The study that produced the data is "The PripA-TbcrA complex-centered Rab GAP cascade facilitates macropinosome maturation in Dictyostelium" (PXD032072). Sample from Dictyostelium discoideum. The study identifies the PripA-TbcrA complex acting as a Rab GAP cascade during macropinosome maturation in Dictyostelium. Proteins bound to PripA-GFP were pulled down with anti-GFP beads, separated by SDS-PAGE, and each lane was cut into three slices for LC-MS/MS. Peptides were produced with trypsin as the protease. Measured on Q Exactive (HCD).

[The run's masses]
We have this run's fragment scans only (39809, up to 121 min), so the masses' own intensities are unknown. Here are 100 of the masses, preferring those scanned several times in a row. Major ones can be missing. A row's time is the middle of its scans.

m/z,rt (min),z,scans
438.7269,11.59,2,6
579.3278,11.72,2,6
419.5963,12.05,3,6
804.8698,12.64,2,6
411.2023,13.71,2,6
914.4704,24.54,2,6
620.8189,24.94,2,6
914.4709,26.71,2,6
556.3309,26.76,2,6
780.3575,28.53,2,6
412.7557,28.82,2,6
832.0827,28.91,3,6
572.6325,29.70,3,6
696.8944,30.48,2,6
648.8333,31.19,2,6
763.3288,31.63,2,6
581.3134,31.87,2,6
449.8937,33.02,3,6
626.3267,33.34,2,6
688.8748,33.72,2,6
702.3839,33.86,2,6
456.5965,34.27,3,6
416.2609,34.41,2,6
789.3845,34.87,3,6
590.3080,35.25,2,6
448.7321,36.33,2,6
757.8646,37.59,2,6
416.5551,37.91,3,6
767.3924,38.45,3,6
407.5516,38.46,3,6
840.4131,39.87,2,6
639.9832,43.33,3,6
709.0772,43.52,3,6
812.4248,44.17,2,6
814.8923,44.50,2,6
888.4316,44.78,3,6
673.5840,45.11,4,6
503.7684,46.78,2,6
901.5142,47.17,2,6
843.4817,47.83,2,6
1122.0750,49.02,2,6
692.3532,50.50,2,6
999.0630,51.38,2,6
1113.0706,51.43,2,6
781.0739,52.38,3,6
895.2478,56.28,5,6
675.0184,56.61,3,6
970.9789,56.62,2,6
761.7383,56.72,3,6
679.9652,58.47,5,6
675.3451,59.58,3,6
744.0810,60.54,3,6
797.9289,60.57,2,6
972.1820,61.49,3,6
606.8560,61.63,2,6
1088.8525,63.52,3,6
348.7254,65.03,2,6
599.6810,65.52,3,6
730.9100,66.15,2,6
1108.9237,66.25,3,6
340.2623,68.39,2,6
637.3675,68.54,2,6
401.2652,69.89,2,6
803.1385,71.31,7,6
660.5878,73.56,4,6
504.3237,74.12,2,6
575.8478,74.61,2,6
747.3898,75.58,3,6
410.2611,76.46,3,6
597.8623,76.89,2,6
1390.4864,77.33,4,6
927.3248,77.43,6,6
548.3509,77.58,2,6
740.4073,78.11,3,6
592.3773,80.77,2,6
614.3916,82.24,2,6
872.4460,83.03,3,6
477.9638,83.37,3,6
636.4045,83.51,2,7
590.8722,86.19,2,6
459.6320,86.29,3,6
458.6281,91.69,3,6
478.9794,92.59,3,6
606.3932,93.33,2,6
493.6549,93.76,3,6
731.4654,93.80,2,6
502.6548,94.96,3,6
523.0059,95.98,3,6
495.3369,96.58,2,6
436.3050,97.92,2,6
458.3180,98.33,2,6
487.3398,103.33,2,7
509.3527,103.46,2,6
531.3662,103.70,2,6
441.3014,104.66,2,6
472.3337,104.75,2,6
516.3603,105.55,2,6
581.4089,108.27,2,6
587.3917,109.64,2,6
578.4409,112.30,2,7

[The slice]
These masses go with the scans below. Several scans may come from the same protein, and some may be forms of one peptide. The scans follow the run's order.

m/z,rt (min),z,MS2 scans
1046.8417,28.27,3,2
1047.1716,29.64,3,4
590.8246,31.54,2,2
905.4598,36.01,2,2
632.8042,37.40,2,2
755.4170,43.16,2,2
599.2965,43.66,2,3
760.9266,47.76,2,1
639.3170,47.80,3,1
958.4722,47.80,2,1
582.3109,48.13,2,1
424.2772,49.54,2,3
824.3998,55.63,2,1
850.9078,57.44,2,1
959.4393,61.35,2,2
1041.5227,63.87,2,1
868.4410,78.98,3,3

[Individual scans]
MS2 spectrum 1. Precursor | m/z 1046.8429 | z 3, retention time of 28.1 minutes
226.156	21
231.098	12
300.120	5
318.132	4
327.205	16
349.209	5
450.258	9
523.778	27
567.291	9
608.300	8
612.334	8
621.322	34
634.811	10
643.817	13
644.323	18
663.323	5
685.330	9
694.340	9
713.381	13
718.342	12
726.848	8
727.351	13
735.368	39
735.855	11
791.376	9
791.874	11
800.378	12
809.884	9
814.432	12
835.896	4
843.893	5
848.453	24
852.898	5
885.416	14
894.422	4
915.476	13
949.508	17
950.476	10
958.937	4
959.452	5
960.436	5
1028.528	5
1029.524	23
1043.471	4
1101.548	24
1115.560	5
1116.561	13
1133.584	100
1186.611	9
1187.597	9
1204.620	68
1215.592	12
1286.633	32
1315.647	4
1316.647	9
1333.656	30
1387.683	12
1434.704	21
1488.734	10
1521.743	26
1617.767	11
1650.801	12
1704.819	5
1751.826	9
Matches:
1. TPKPTSTTTGENATTESTEASPTLNGNTTTK [near certain, 99%]
From: RNA-binding region RNP-1 domain-containing protein (DDB_G0284167, Q54Q30)
Peak identities: 226.156 int(PK), 231.098 int(TE), 300.120 int(TES-H2O), 318.132 int(TES), 327.205 b3, 349.209 y3, 450.258 y4, 523.778 y10^2, 567.291 y11^2, 608.300 b12^2, 612.334 b6, 621.322 y6, 634.811 b13-H2O^2, 643.817 b13^2, 644.323 b13^2 isotope, 685.330 b14-H2O^2, 694.340 b14^2, 713.381 b7, 718.342 y7-NH3, 735.368 y7, 735.855 b15-H2O^2, 800.378 b16-H2O^2, 814.432 b8, 843.893 b17-H2O^2, 848.453 y8, 852.898 b17^2, 894.422 b18-H2O^2, 915.476 b9, 949.508 y9, 958.937 b19-H2O^2, 1028.528 y10-H2O, 1029.524 y10-NH3, 1101.548 b11, 1115.560 y11-H2O, 1116.561 y11-NH3, 1133.584 y11, 1186.611 y12-H2O, 1187.597 y12-NH3, 1204.620 y12, 1215.592 b12, 1286.633 b13, 1315.647 y13-H2O, 1316.647 y13-NH3, 1333.656 y13, 1387.683 b14, 1434.704 y14, 1488.734 b15, 1521.743 y15, 1617.767 b16, 1650.801 y16, 1704.819 b17, 1751.826 y17

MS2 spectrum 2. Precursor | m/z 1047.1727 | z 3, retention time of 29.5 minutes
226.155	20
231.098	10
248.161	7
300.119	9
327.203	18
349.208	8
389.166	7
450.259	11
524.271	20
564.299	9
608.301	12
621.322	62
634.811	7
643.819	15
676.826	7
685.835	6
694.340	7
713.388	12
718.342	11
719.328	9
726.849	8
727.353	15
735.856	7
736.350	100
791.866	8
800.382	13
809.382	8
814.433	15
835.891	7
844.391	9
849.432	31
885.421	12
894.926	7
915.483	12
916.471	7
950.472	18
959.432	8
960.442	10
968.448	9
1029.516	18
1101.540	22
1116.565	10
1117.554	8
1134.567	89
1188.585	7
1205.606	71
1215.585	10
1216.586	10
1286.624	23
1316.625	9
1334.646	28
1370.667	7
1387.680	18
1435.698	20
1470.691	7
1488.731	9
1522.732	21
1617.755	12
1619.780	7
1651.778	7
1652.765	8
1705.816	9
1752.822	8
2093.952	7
Relative to scan 1, this peptide measures about 0.99 Da heavier. The peaks in common include that scan's b13^2, b14, b14^2, b15, b16, y3, y4 and y6. Shifted by that mass, divided by the ion's charge: that scan's y7 to 736.350, y8 to 849.432, y10^2 to 524.271, y11 to 1134.567, y12 to 1205.606.
Matches:
1. TPKPTSTTTGENATTESTEASPTLN[+0.9840]GNTTTK [near certain, 99%]
From: RNA-binding region RNP-1 domain-containing protein (DDB_G0284167, Q54Q30)
Peak identities: 226.155 int(PK), 231.098 int(TE), 248.161 y2, 327.203 b3, 349.208 y3, 389.166 int(TTGE), 450.259 y4, 524.271 y10^2, 564.299 y5, 608.301 b12^2, 621.322 y6, 634.811 b13-H2O^2, 643.819 b13^2, 685.835 b14-NH3^2, 694.340 b14^2, 713.388 b7, 718.342 y14^2, 719.328 y7-NH3, 735.856 b15-H2O^2, 736.350 y7, 800.382 b16-H2O^2, 809.382 b16^2, 814.433 b8, 844.391 b17-NH3^2, 849.432 y8, 894.926 b18-NH3^2, 915.483 b9, 950.472 y9, 959.432 b19-NH3^2, 1029.516 y10-H2O, 1101.540 b11, 1116.565 y11-H2O, 1117.554 y11-NH3, 1134.567 y11, 1188.585 y12-NH3, 1205.606 y12, 1215.585 b12, 1216.586 b12 isotope, 1286.624 b13, 1316.625 y13-H2O, 1334.646 y13, 1370.667 b14-NH3, 1387.680 b14, 1435.698 y14, 1470.691 b15-H2O, 1488.731 b15, 1522.732 y15, 1617.755 b16, 1651.778 y16, 1752.822 y17

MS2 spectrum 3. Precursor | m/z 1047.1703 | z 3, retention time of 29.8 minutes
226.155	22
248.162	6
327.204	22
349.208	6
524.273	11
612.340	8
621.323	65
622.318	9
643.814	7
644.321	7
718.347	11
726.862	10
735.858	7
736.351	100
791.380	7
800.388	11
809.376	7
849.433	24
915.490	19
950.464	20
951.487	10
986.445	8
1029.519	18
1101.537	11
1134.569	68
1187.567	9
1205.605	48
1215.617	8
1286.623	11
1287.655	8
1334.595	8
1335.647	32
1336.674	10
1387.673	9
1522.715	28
The same precursor as scan 2 and at about the same time. Recurring here: that scan's y7, y8, y9, y10^2, y11, y12, y14^2 and y15.
Matches:
1. TPKPTSTTTGENATTESTEASPTLN[+0.9840]GNTTTK [near certain, 98%]
From: RNA-binding region RNP-1 domain-containing protein (DDB_G0284167, Q54Q30)
Peak identities: 226.155 int(PK), 248.162 y2, 327.204 b3, 349.208 y3, 524.273 y10^2, 612.340 b6, 621.323 y6, 643.814 b13^2, 644.321 b13^2 isotope, 718.347 y14^2, 735.858 b15-H2O^2, 736.351 y7, 800.388 b16-H2O^2, 809.376 b16^2, 849.433 y8, 915.490 b9, 950.464 y9, 1029.519 y10-H2O, 1101.537 b11, 1134.569 y11, 1205.605 y12, 1286.623 b13, 1387.673 b14, 1522.715 y15

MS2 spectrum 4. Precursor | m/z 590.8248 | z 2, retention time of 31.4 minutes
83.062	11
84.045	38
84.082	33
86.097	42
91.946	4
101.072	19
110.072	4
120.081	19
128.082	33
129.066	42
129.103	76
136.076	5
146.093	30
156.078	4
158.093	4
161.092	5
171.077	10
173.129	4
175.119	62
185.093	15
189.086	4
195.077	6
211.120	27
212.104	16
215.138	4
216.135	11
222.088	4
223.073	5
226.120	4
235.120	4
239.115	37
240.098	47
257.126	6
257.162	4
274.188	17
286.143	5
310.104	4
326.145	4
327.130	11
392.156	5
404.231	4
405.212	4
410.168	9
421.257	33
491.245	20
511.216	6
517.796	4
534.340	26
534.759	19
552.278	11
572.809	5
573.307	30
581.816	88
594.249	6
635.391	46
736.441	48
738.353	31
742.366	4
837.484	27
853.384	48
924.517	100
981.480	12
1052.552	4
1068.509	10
Matches:
1. QQSTTTLFVR [near certain, 99%]
From: RNA-binding region RNP-1 domain-containing protein (DDB_G0284167, Q54Q30)
Peak identities: 84.045 immonium Q-NH3, 86.097 immonium L/I, 101.072 a1, 120.081 immonium F, 158.093 y1-NH3, 161.092 int(ST-CO), 171.077 int(ST-H2O), 175.119 y1, 189.086 int(ST), 215.138 int(TL), 239.115 b2-H2O, 240.098 b2-NH3, 257.126 b2, 257.162 y2-NH3, 274.188 y2, 326.145 b3-H2O, 327.130 b3-NH3, 404.231 y3-NH3, 421.257 y3, 534.340 y4, 581.816 parent-H2O^2, 635.391 y5, 736.441 y6, 837.484 y7, 924.517 y8

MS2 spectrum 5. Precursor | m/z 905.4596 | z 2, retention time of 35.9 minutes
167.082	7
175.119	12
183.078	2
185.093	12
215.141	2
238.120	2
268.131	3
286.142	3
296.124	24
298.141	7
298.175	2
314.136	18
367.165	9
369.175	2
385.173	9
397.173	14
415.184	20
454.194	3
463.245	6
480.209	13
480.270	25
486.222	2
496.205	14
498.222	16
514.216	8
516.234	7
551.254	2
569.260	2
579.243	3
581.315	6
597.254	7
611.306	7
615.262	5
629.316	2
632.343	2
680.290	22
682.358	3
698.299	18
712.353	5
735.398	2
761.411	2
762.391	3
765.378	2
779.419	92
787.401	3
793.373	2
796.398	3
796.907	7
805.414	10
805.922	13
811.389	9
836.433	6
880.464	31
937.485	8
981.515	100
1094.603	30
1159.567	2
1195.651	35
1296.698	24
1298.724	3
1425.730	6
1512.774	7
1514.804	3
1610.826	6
Matches:
1. [+42.0106]-SAPSETTITTPTTPAHR [near certain, 99%]
From: RNA-binding region RNP-1 domain-containing protein (DDB_G0284167, Q54Q30)
Peak identities: 167.082 int(PS-H2O), 175.119 y1, 183.078 b2-H2O, 185.093 int(PS), 215.141 int(TI), 296.124 int(PSE-H2O), 298.141 b3, 314.136 int(PSE), 367.165 b4-H2O, 385.173 b4, 415.184 int(PSET), 463.245 y4-NH3, 480.270 y4, 486.222 a5, 496.205 b5-H2O, 514.216 b5, 516.234 int(PSETT), 581.315 y5, 597.254 b6-H2O, 615.262 b6, 629.316 int(PSETTI), 682.358 y6, 698.299 b7-H2O, 761.411 y7-H2O, 762.391 y7-NH3, 779.419 y7, 796.907 y15-NH3^2, 805.414 y15^2, 805.922 y15^2 isotope, 811.389 b8-H2O, 880.464 y8, 981.515 y9, 1094.603 y10, 1195.651 y11, 1296.698 y12, 1425.730 y13, 1512.774 y14

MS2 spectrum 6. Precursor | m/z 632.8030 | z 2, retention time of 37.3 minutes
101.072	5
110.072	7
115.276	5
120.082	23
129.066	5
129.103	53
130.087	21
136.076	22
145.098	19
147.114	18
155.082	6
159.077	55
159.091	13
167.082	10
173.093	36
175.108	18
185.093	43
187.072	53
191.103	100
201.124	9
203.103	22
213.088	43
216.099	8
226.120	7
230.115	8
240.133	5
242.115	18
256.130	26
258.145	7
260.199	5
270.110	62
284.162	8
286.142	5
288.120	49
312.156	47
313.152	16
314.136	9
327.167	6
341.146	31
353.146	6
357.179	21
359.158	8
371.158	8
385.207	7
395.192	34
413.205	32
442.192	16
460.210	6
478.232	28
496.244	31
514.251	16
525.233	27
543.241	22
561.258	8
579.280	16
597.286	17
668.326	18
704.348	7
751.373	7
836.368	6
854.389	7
Matches:
1. DATATTPDVTTTA [near certain, 99%]
From: RNA-binding region RNP-1 domain-containing protein (DDB_G0284167, Q54Q30)
Peak identities: 159.077 a2, 173.093 y2-H2O, 187.072 b2, 191.103 y2, 270.110 b3-H2O, 288.120 b3, 312.156 int(PDV), 314.136 int(TPD), 341.146 b4-H2O, 359.158 b4, 413.205 int(TPDV), 442.192 b5-H2O, 460.210 b5, 514.251 int(PDVTT), 543.241 b6-H2O, 561.258 b6, 704.348 y7, 854.389 b9-H2O

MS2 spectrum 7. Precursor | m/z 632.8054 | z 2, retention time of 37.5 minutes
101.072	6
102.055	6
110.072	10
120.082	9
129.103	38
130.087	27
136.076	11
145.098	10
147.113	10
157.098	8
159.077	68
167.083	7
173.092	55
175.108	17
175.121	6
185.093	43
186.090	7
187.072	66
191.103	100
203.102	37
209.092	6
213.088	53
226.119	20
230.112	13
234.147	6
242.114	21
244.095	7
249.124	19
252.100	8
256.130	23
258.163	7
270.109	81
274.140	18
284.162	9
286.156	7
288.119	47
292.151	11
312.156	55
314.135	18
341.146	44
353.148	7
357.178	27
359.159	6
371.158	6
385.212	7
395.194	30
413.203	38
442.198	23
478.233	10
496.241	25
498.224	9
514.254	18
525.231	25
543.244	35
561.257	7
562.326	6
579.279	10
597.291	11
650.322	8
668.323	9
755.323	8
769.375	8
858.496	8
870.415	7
The same precursor as scan 6 and at about the same time. The peaks in common include scan 6's b2, b3, b4, b6 and y2.
Matches:
1. DATATTPDVTTTA [near certain, 99%]
From: RNA-binding region RNP-1 domain-containing protein (DDB_G0284167, Q54Q30)
Peak identities: 159.077 a2, 173.092 y2-H2O, 175.108 int(TT-CO), 185.093 int(PD-CO), 187.072 b2, 191.103 y2, 203.102 int(TT), 213.088 int(PD), 270.109 b3-H2O, 274.140 y3-H2O, 288.119 b3, 292.151 y3, 312.156 int(PDV), 314.135 int(TPD), 341.146 b4-H2O, 359.159 b4, 413.203 int(TPDV), 442.198 b5-H2O, 514.254 int(PDVTT), 543.244 b6-H2O, 561.257 b6, 755.323 b8-H2O

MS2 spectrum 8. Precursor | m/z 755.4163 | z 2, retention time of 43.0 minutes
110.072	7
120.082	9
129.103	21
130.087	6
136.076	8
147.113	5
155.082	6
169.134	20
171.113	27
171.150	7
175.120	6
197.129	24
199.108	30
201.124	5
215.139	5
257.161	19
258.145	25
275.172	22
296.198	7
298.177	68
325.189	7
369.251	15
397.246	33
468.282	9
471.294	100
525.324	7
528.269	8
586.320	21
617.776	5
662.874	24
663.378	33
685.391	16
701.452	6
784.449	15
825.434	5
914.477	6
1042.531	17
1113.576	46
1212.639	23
Matches:
1. TPVVAEEVVDPVQK [near certain, 99%]
From: 26S proteasome non-ATPase regulatory subunit 3 (psmD3, Q1ZXD3)
Peak identities: 129.103 y1-H2O, 130.087 y1-NH3, 147.113 y1, 169.134 int(PV-CO), 171.113 a2, 197.129 int(PV), 199.108 b2, 257.161 y2-H2O, 258.145 y2-NH3, 275.172 y2, 296.198 int(PVV), 298.177 b3, 325.189 int(PVQ), 369.251 a4, 397.246 b4, 468.282 b5, 471.294 y4, 586.320 y5, 685.391 y6, 784.449 y7, 825.434 b8, 1042.531 y9, 1113.576 y10, 1212.639 y11

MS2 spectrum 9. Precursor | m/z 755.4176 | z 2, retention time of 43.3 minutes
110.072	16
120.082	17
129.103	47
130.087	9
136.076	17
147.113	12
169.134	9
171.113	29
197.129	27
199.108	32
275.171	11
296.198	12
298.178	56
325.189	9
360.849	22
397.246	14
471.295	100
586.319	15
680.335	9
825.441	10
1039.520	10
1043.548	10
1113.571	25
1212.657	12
The same precursor as scan 8 and at about the same time. Shared peaks include that scan's b4, b8, y1, y2, y4, y5, y10 and y11.
Matches:
1. TPVVAEEVVDPVQK [near certain, 99%]
From: 26S proteasome non-ATPase regulatory subunit 3 (psmD3, Q1ZXD3)
Peak identities: 129.103 y1-H2O, 130.087 y1-NH3, 147.113 y1, 169.134 int(PV-CO), 171.113 a2, 197.129 int(PV), 199.108 b2, 275.171 y2, 296.198 int(PVV), 298.178 b3, 325.189 int(PVQ), 397.246 b4, 471.295 y4, 586.319 y5, 825.441 b8, 1039.520 b10, 1113.571 y10, 1212.657 y11

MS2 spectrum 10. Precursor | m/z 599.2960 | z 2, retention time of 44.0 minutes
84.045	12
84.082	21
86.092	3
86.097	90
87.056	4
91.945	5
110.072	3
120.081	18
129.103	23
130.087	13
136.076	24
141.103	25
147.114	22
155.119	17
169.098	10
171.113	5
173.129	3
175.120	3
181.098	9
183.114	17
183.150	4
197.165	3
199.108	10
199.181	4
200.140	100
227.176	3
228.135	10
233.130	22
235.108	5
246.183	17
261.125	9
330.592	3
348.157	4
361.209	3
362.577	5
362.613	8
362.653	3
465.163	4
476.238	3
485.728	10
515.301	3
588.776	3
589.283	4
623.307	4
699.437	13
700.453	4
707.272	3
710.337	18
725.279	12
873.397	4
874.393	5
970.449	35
Matches:
1. NIPYSFDDVK [near certain, 99%]
From: RNA-binding region RNP-1 domain-containing protein (DDB_G0284167, Q54Q30)
Peak identities: 84.082 immonium K-NH3, 86.097 immonium L/I, 87.056 a1, 120.081 immonium F, 129.103 y1-H2O, 130.087 y1-NH3, 136.076 immonium Y, 147.114 y1, 200.140 a2, 228.135 b2, 233.130 int(PY-CO), 235.108 int(SF), 246.183 y2, 261.125 int(PY), 348.157 int(PYS), 361.209 y3, 465.163 int(SFDD), 476.238 y4, 485.728 y8^2, 623.307 y5, 710.337 y6, 725.279 int(PYSFDD), 873.397 y7, 970.449 y8

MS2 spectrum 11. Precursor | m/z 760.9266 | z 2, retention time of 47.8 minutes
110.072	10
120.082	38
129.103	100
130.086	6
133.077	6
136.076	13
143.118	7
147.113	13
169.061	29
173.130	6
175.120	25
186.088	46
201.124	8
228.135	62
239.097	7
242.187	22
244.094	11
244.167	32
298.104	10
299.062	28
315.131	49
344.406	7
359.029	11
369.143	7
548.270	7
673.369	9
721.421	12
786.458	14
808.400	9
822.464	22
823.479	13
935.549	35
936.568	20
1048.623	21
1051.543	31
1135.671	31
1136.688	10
Matches:
1. ANEASLLTFADLKK [near certain, 99%]
From: 26S proteasome non-ATPase regulatory subunit 3 (psmD3, Q1ZXD3)
Peak identities: 120.082 immonium F, 129.103 y1-H2O, 130.086 y1-NH3, 147.113 y1, 169.061 b2-NH3, 173.130 int(SL-CO), 186.088 b2, 201.124 int(SL), 242.187 int(LK), 244.094 int(NE), 298.104 b3-NH3, 315.131 b3, 369.143 b4-NH3, 721.421 y6, 822.464 y7, 935.549 y8, 1048.623 y9, 1135.671 y10

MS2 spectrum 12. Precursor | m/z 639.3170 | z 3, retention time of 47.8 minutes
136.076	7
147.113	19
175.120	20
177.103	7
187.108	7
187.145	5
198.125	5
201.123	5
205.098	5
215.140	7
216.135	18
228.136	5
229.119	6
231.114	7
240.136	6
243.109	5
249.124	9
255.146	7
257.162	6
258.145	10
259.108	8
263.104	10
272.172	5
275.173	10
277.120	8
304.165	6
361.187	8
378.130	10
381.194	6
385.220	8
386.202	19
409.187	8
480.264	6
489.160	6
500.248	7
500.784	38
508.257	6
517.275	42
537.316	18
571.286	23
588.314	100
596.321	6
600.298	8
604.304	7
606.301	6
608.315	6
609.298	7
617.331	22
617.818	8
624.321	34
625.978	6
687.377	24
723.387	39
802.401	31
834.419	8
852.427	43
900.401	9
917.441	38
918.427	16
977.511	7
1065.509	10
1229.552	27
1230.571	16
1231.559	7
Matches:
1. SKGFGFVEFDDVANQQK [near certain, 99%]
From: RNA-binding region RNP-1 domain-containing protein (DDB_G0284167, Q54Q30)
Peak identities: 147.113 y1, 177.103 int(GF-CO), 198.125 b2-H2O, 201.123 int(VE-CO), 205.098 int(GF), 216.135 b2, 229.119 int(VE), 243.109 int(NQ), 249.124 int(EF-CO), 255.146 b3-H2O, 257.162 y2-H2O, 258.145 y2-NH3, 259.108 int(EF-H2O), 263.104 int(FD), 275.173 y2, 277.120 int(EF), 304.165 int(GFV), 378.130 int(FDD), 385.220 y3-H2O, 386.202 y3-NH3, 409.187 int(GFGF), 500.248 b9^2, 517.275 y4, 571.286 y5-NH3, 588.314 y5, 596.321 a6, 606.301 b6-H2O, 624.321 b6, 687.377 y6, 723.387 b7, 802.401 y7, 834.419 b8-H2O, 852.427 b8, 900.401 y8-NH3, 917.441 y8, 1229.552 b11

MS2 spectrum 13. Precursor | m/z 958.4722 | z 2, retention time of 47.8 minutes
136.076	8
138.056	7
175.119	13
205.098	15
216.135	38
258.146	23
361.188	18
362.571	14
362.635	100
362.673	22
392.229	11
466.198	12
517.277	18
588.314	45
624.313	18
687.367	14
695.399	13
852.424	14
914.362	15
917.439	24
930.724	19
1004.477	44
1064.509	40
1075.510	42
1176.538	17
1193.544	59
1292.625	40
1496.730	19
The same neutral mass as scan 12, at another charge and at about the same time. The peaks in common include scan 12's b2, b6, b8, y4, y5, y6 and y8.
Matches:
1. SKGFGFVEFDDVANQQK [near certain, 99%]
From: RNA-binding region RNP-1 domain-containing protein (DDB_G0284167, Q54Q30)
Peak identities: 205.098 int(GF), 216.135 b2, 258.146 y2-NH3, 517.277 y4, 588.314 y5, 624.313 b6, 687.367 y6, 852.424 b8, 917.439 y8, 1064.509 y9, 1176.538 y10-NH3, 1193.544 y10, 1292.625 y11, 1496.730 y13

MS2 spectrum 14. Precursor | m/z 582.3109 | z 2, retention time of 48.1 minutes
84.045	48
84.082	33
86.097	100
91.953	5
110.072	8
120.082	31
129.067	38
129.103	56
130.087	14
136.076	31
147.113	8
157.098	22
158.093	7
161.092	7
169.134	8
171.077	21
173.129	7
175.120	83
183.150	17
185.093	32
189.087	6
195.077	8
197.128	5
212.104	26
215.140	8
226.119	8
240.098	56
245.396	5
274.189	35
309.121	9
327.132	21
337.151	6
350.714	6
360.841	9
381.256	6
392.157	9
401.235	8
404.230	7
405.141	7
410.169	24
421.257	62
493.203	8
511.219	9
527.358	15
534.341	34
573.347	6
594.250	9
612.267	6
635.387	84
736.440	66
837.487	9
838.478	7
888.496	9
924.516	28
Compared with scan 4, this peptide measures about 17.03 Da lighter. Shared peaks include that scan's y1, y2, y3, y4, y5, y6, y7 and y8. Moved by the same mass: scan 4's b2 to 240.098.
Matches:
1. [-17.0265]-QQSTTTLFVR [near certain, 99%]
From: RNA-binding region RNP-1 domain-containing protein (DDB_G0284167, Q54Q30)
Peak identities: 84.045 a1, 86.097 immonium L/I, 120.082 immonium F, 158.093 y1-NH3, 161.092 int(ST-CO), 171.077 int(ST-H2O), 175.120 y1, 189.087 int(ST), 197.128 int(TL-H2O), 212.104 a2, 215.140 int(TL), 240.098 b2, 274.189 y2, 309.121 b3-H2O, 327.132 b3, 404.230 y3-NH3, 410.169 b4-H2O, 421.257 y3, 511.219 b5-H2O, 534.341 y4, 612.267 b6-H2O, 635.387 y5, 736.440 y6, 837.487 y7, 924.516 y8

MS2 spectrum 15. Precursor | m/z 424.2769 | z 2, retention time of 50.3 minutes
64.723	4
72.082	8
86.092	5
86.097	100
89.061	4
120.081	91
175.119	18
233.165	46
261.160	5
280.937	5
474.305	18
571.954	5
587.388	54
Matches:
1. FIISVLR [likely, 65%]
From: 26S proteasome non-ATPase regulatory subunit 3 (psmD3, Q1ZXD3), if the peptide is right
Peak identities: 72.082 immonium V, 86.097 immonium L/I, 120.081 immonium F, 175.119 y1, 233.165 a2, 261.160 b2, 474.305 y4, 587.388 y5

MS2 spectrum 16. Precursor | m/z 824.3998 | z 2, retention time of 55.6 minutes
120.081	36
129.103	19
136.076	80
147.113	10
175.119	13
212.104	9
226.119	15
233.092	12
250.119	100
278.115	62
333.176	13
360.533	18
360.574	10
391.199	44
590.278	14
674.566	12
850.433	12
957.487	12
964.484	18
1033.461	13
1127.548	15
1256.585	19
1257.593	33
Matches:
1. NYLEYNLFEQADK at M+1 [near certain, 99%]
From: 26S proteasome non-ATPase regulatory subunit 3 (psmD3, Q1ZXD3)
Peak identities: 120.081 immonium F, 129.103 y1-H2O, 136.076 immonium Y, 147.113 y1, 250.119 a2, 278.115 b2, 333.176 y3, 391.199 b3, 590.278 y5, 850.433 y7, 964.484 y8, 1127.548 y9, 1256.585 y10, 1257.593 y10 isotope

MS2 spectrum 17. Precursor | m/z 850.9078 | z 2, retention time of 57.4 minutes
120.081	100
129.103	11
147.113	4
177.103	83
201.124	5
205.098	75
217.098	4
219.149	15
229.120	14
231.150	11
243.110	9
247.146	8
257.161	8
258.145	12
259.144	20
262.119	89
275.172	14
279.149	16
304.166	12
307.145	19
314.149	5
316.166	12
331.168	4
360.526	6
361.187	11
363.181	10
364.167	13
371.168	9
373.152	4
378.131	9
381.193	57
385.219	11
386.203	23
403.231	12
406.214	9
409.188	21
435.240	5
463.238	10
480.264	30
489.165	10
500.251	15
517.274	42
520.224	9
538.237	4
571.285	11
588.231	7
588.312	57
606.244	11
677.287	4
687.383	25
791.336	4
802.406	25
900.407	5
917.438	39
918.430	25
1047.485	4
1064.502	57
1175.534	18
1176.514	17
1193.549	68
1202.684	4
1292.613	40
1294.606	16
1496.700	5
Against scan 12, the neutral mass is about 215.13 Da lighter. Recurring here: that scan's y1, y2, y4, y5, y6, y7 and y8. Moved by the same mass: scan 12's b6 to 409.188 (b4 here).
Matches:
1. GFGFVEFDDVANQQK [near certain, 99%]
From: RNA-binding region RNP-1 domain-containing protein (DDB_G0284167, Q54Q30)
Peak identities: 120.081 immonium F, 129.103 y1-H2O, 147.113 y1, 177.103 a2, 201.124 int(VE-CO), 205.098 b2, 219.149 int(FV-CO), 229.120 int(VE), 243.110 int(NQ), 247.146 int(FV), 257.161 y2-H2O, 258.145 y2-NH3, 262.119 b3, 275.172 y2, 304.166 int(GFV), 314.149 int(ANQ), 371.168 int(NQQ), 378.131 int(FDD), 381.193 a4, 385.219 y3-H2O, 386.203 y3-NH3, 403.231 y3, 409.188 b4, 500.251 y4-NH3, 517.274 y4, 571.285 y5-NH3, 588.312 y5, 687.383 y6, 802.406 y7, 900.407 y8-NH3, 917.438 y8, 1047.485 y9-NH3, 1064.502 y9, 1175.534 y10-H2O, 1176.514 y10-NH3, 1193.549 y10, 1292.613 y11, 1496.700 y13

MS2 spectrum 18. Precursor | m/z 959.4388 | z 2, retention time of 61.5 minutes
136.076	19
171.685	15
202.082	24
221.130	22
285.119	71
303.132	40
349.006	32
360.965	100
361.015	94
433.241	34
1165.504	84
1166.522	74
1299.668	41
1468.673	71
Matches:
1. SNTFGFVDMEDLETANK [very likely, 90%]
From: RNA-binding region RNP-1 domain-containing protein (DDB_G0284167, Q54Q30)
Peak identities: 202.082 b2, 285.119 b3-H2O, 303.132 b3, 433.241 y4, 1165.504 y10, 1468.673 y13

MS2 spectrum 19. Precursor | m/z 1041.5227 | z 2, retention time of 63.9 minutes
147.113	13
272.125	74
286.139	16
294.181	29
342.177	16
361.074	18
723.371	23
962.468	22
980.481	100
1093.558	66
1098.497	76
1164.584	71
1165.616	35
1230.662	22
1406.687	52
Matches:
1. VGDLGSFNQALEQNSDIFK [very likely, 90%]
From: 26S proteasome non-ATPase regulatory subunit 3 (psmD3, Q1ZXD3)
Peak identities: 147.113 y1, 272.125 b3, 286.139 int(GDL), 294.181 y2, 723.371 y6, 962.468 y8-H2O, 980.481 y8, 1093.558 y9, 1164.584 y10, 1406.687 y12

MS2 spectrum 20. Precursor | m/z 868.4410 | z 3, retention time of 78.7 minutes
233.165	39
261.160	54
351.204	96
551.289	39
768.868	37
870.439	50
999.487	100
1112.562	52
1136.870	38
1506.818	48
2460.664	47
Matches:
1. IFVGNLTENVESSTLETAFAEFGK [very likely, 90%]
From: RNA-binding region RNP-1 domain-containing protein (DDB_G0284167, Q54Q30)
Peak identities: 233.165 a2, 261.160 b2, 351.204 y3, 551.289 y5, 870.439 y8, 999.487 y9, 1112.562 y10

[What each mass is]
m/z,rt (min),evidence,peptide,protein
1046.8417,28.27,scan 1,TPKPTSTTTGENATTESTEASPTLNGNTTTK,RNA-binding region RNP-1 domain-containing protein (Q54Q30)
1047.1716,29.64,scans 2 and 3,TPKPTSTTTGENATTESTEASPTLN[+0.9840]GNTTTK,RNA-binding region RNP-1 domain-containing protein (Q54Q30)
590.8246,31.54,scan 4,QQSTTTLFVR,RNA-binding region RNP-1 domain-containing protein (Q54Q30)
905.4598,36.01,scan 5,[+42.0106]-SAPSETTITTPTTPAHR,RNA-binding region RNP-1 domain-containing protein (Q54Q30)
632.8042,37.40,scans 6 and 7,DATATTPDVTTTA,RNA-binding region RNP-1 domain-containing protein (Q54Q30)
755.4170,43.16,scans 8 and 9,TPVVAEEVVDPVQK,psmD3
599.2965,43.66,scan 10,NIPYSFDDVK,RNA-binding region RNP-1 domain-containing protein (Q54Q30)
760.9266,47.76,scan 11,ANEASLLTFADLKK,psmD3
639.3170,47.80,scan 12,SKGFGFVEFDDVANQQK,RNA-binding region RNP-1 domain-containing protein (Q54Q30)
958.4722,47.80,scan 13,SKGFGFVEFDDVANQQK,RNA-binding region RNP-1 domain-containing protein (Q54Q30)
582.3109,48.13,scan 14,[-17.0265]-QQSTTTLFVR,RNA-binding region RNP-1 domain-containing protein (Q54Q30)
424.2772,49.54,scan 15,FIISVLR (uncertain),"psmD3, if the peptide is right"
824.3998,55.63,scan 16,NYLEYNLFEQADK at M+1,psmD3
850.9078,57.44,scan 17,GFGFVEFDDVANQQK,RNA-binding region RNP-1 domain-containing protein (Q54Q30)
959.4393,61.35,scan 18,SNTFGFVDMEDLETANK,RNA-binding region RNP-1 domain-containing protein (Q54Q30)
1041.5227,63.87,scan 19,VGDLGSFNQALEQNSDIFK,psmD3
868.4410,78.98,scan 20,IFVGNLTENVESSTLETAFAEFGK,RNA-binding region RNP-1 domain-containing protein (Q54Q30)

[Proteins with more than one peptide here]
- Scans 1, 2, 3, 4, 5, 6, 7, 10, 12, 13, 14, 17, 18 and 20: 9 peptides of RNA-binding region RNP-1 domain-containing protein (DDB_G0284167, Q54Q30). These scans cover residues 2-42, 55-71, 110-140, 196-215, 239-255 and 281-293 of its 293 residues.
- Scans 8, 9, 11, 16 and 19: 4 peptides of 26S proteasome non-ATPase regulatory subunit 3 (psmD3, Q1ZXD3). These scans cover residues 12-39, 225-237 and 337-355 of its 504 residues. Scan 15 may belong here too.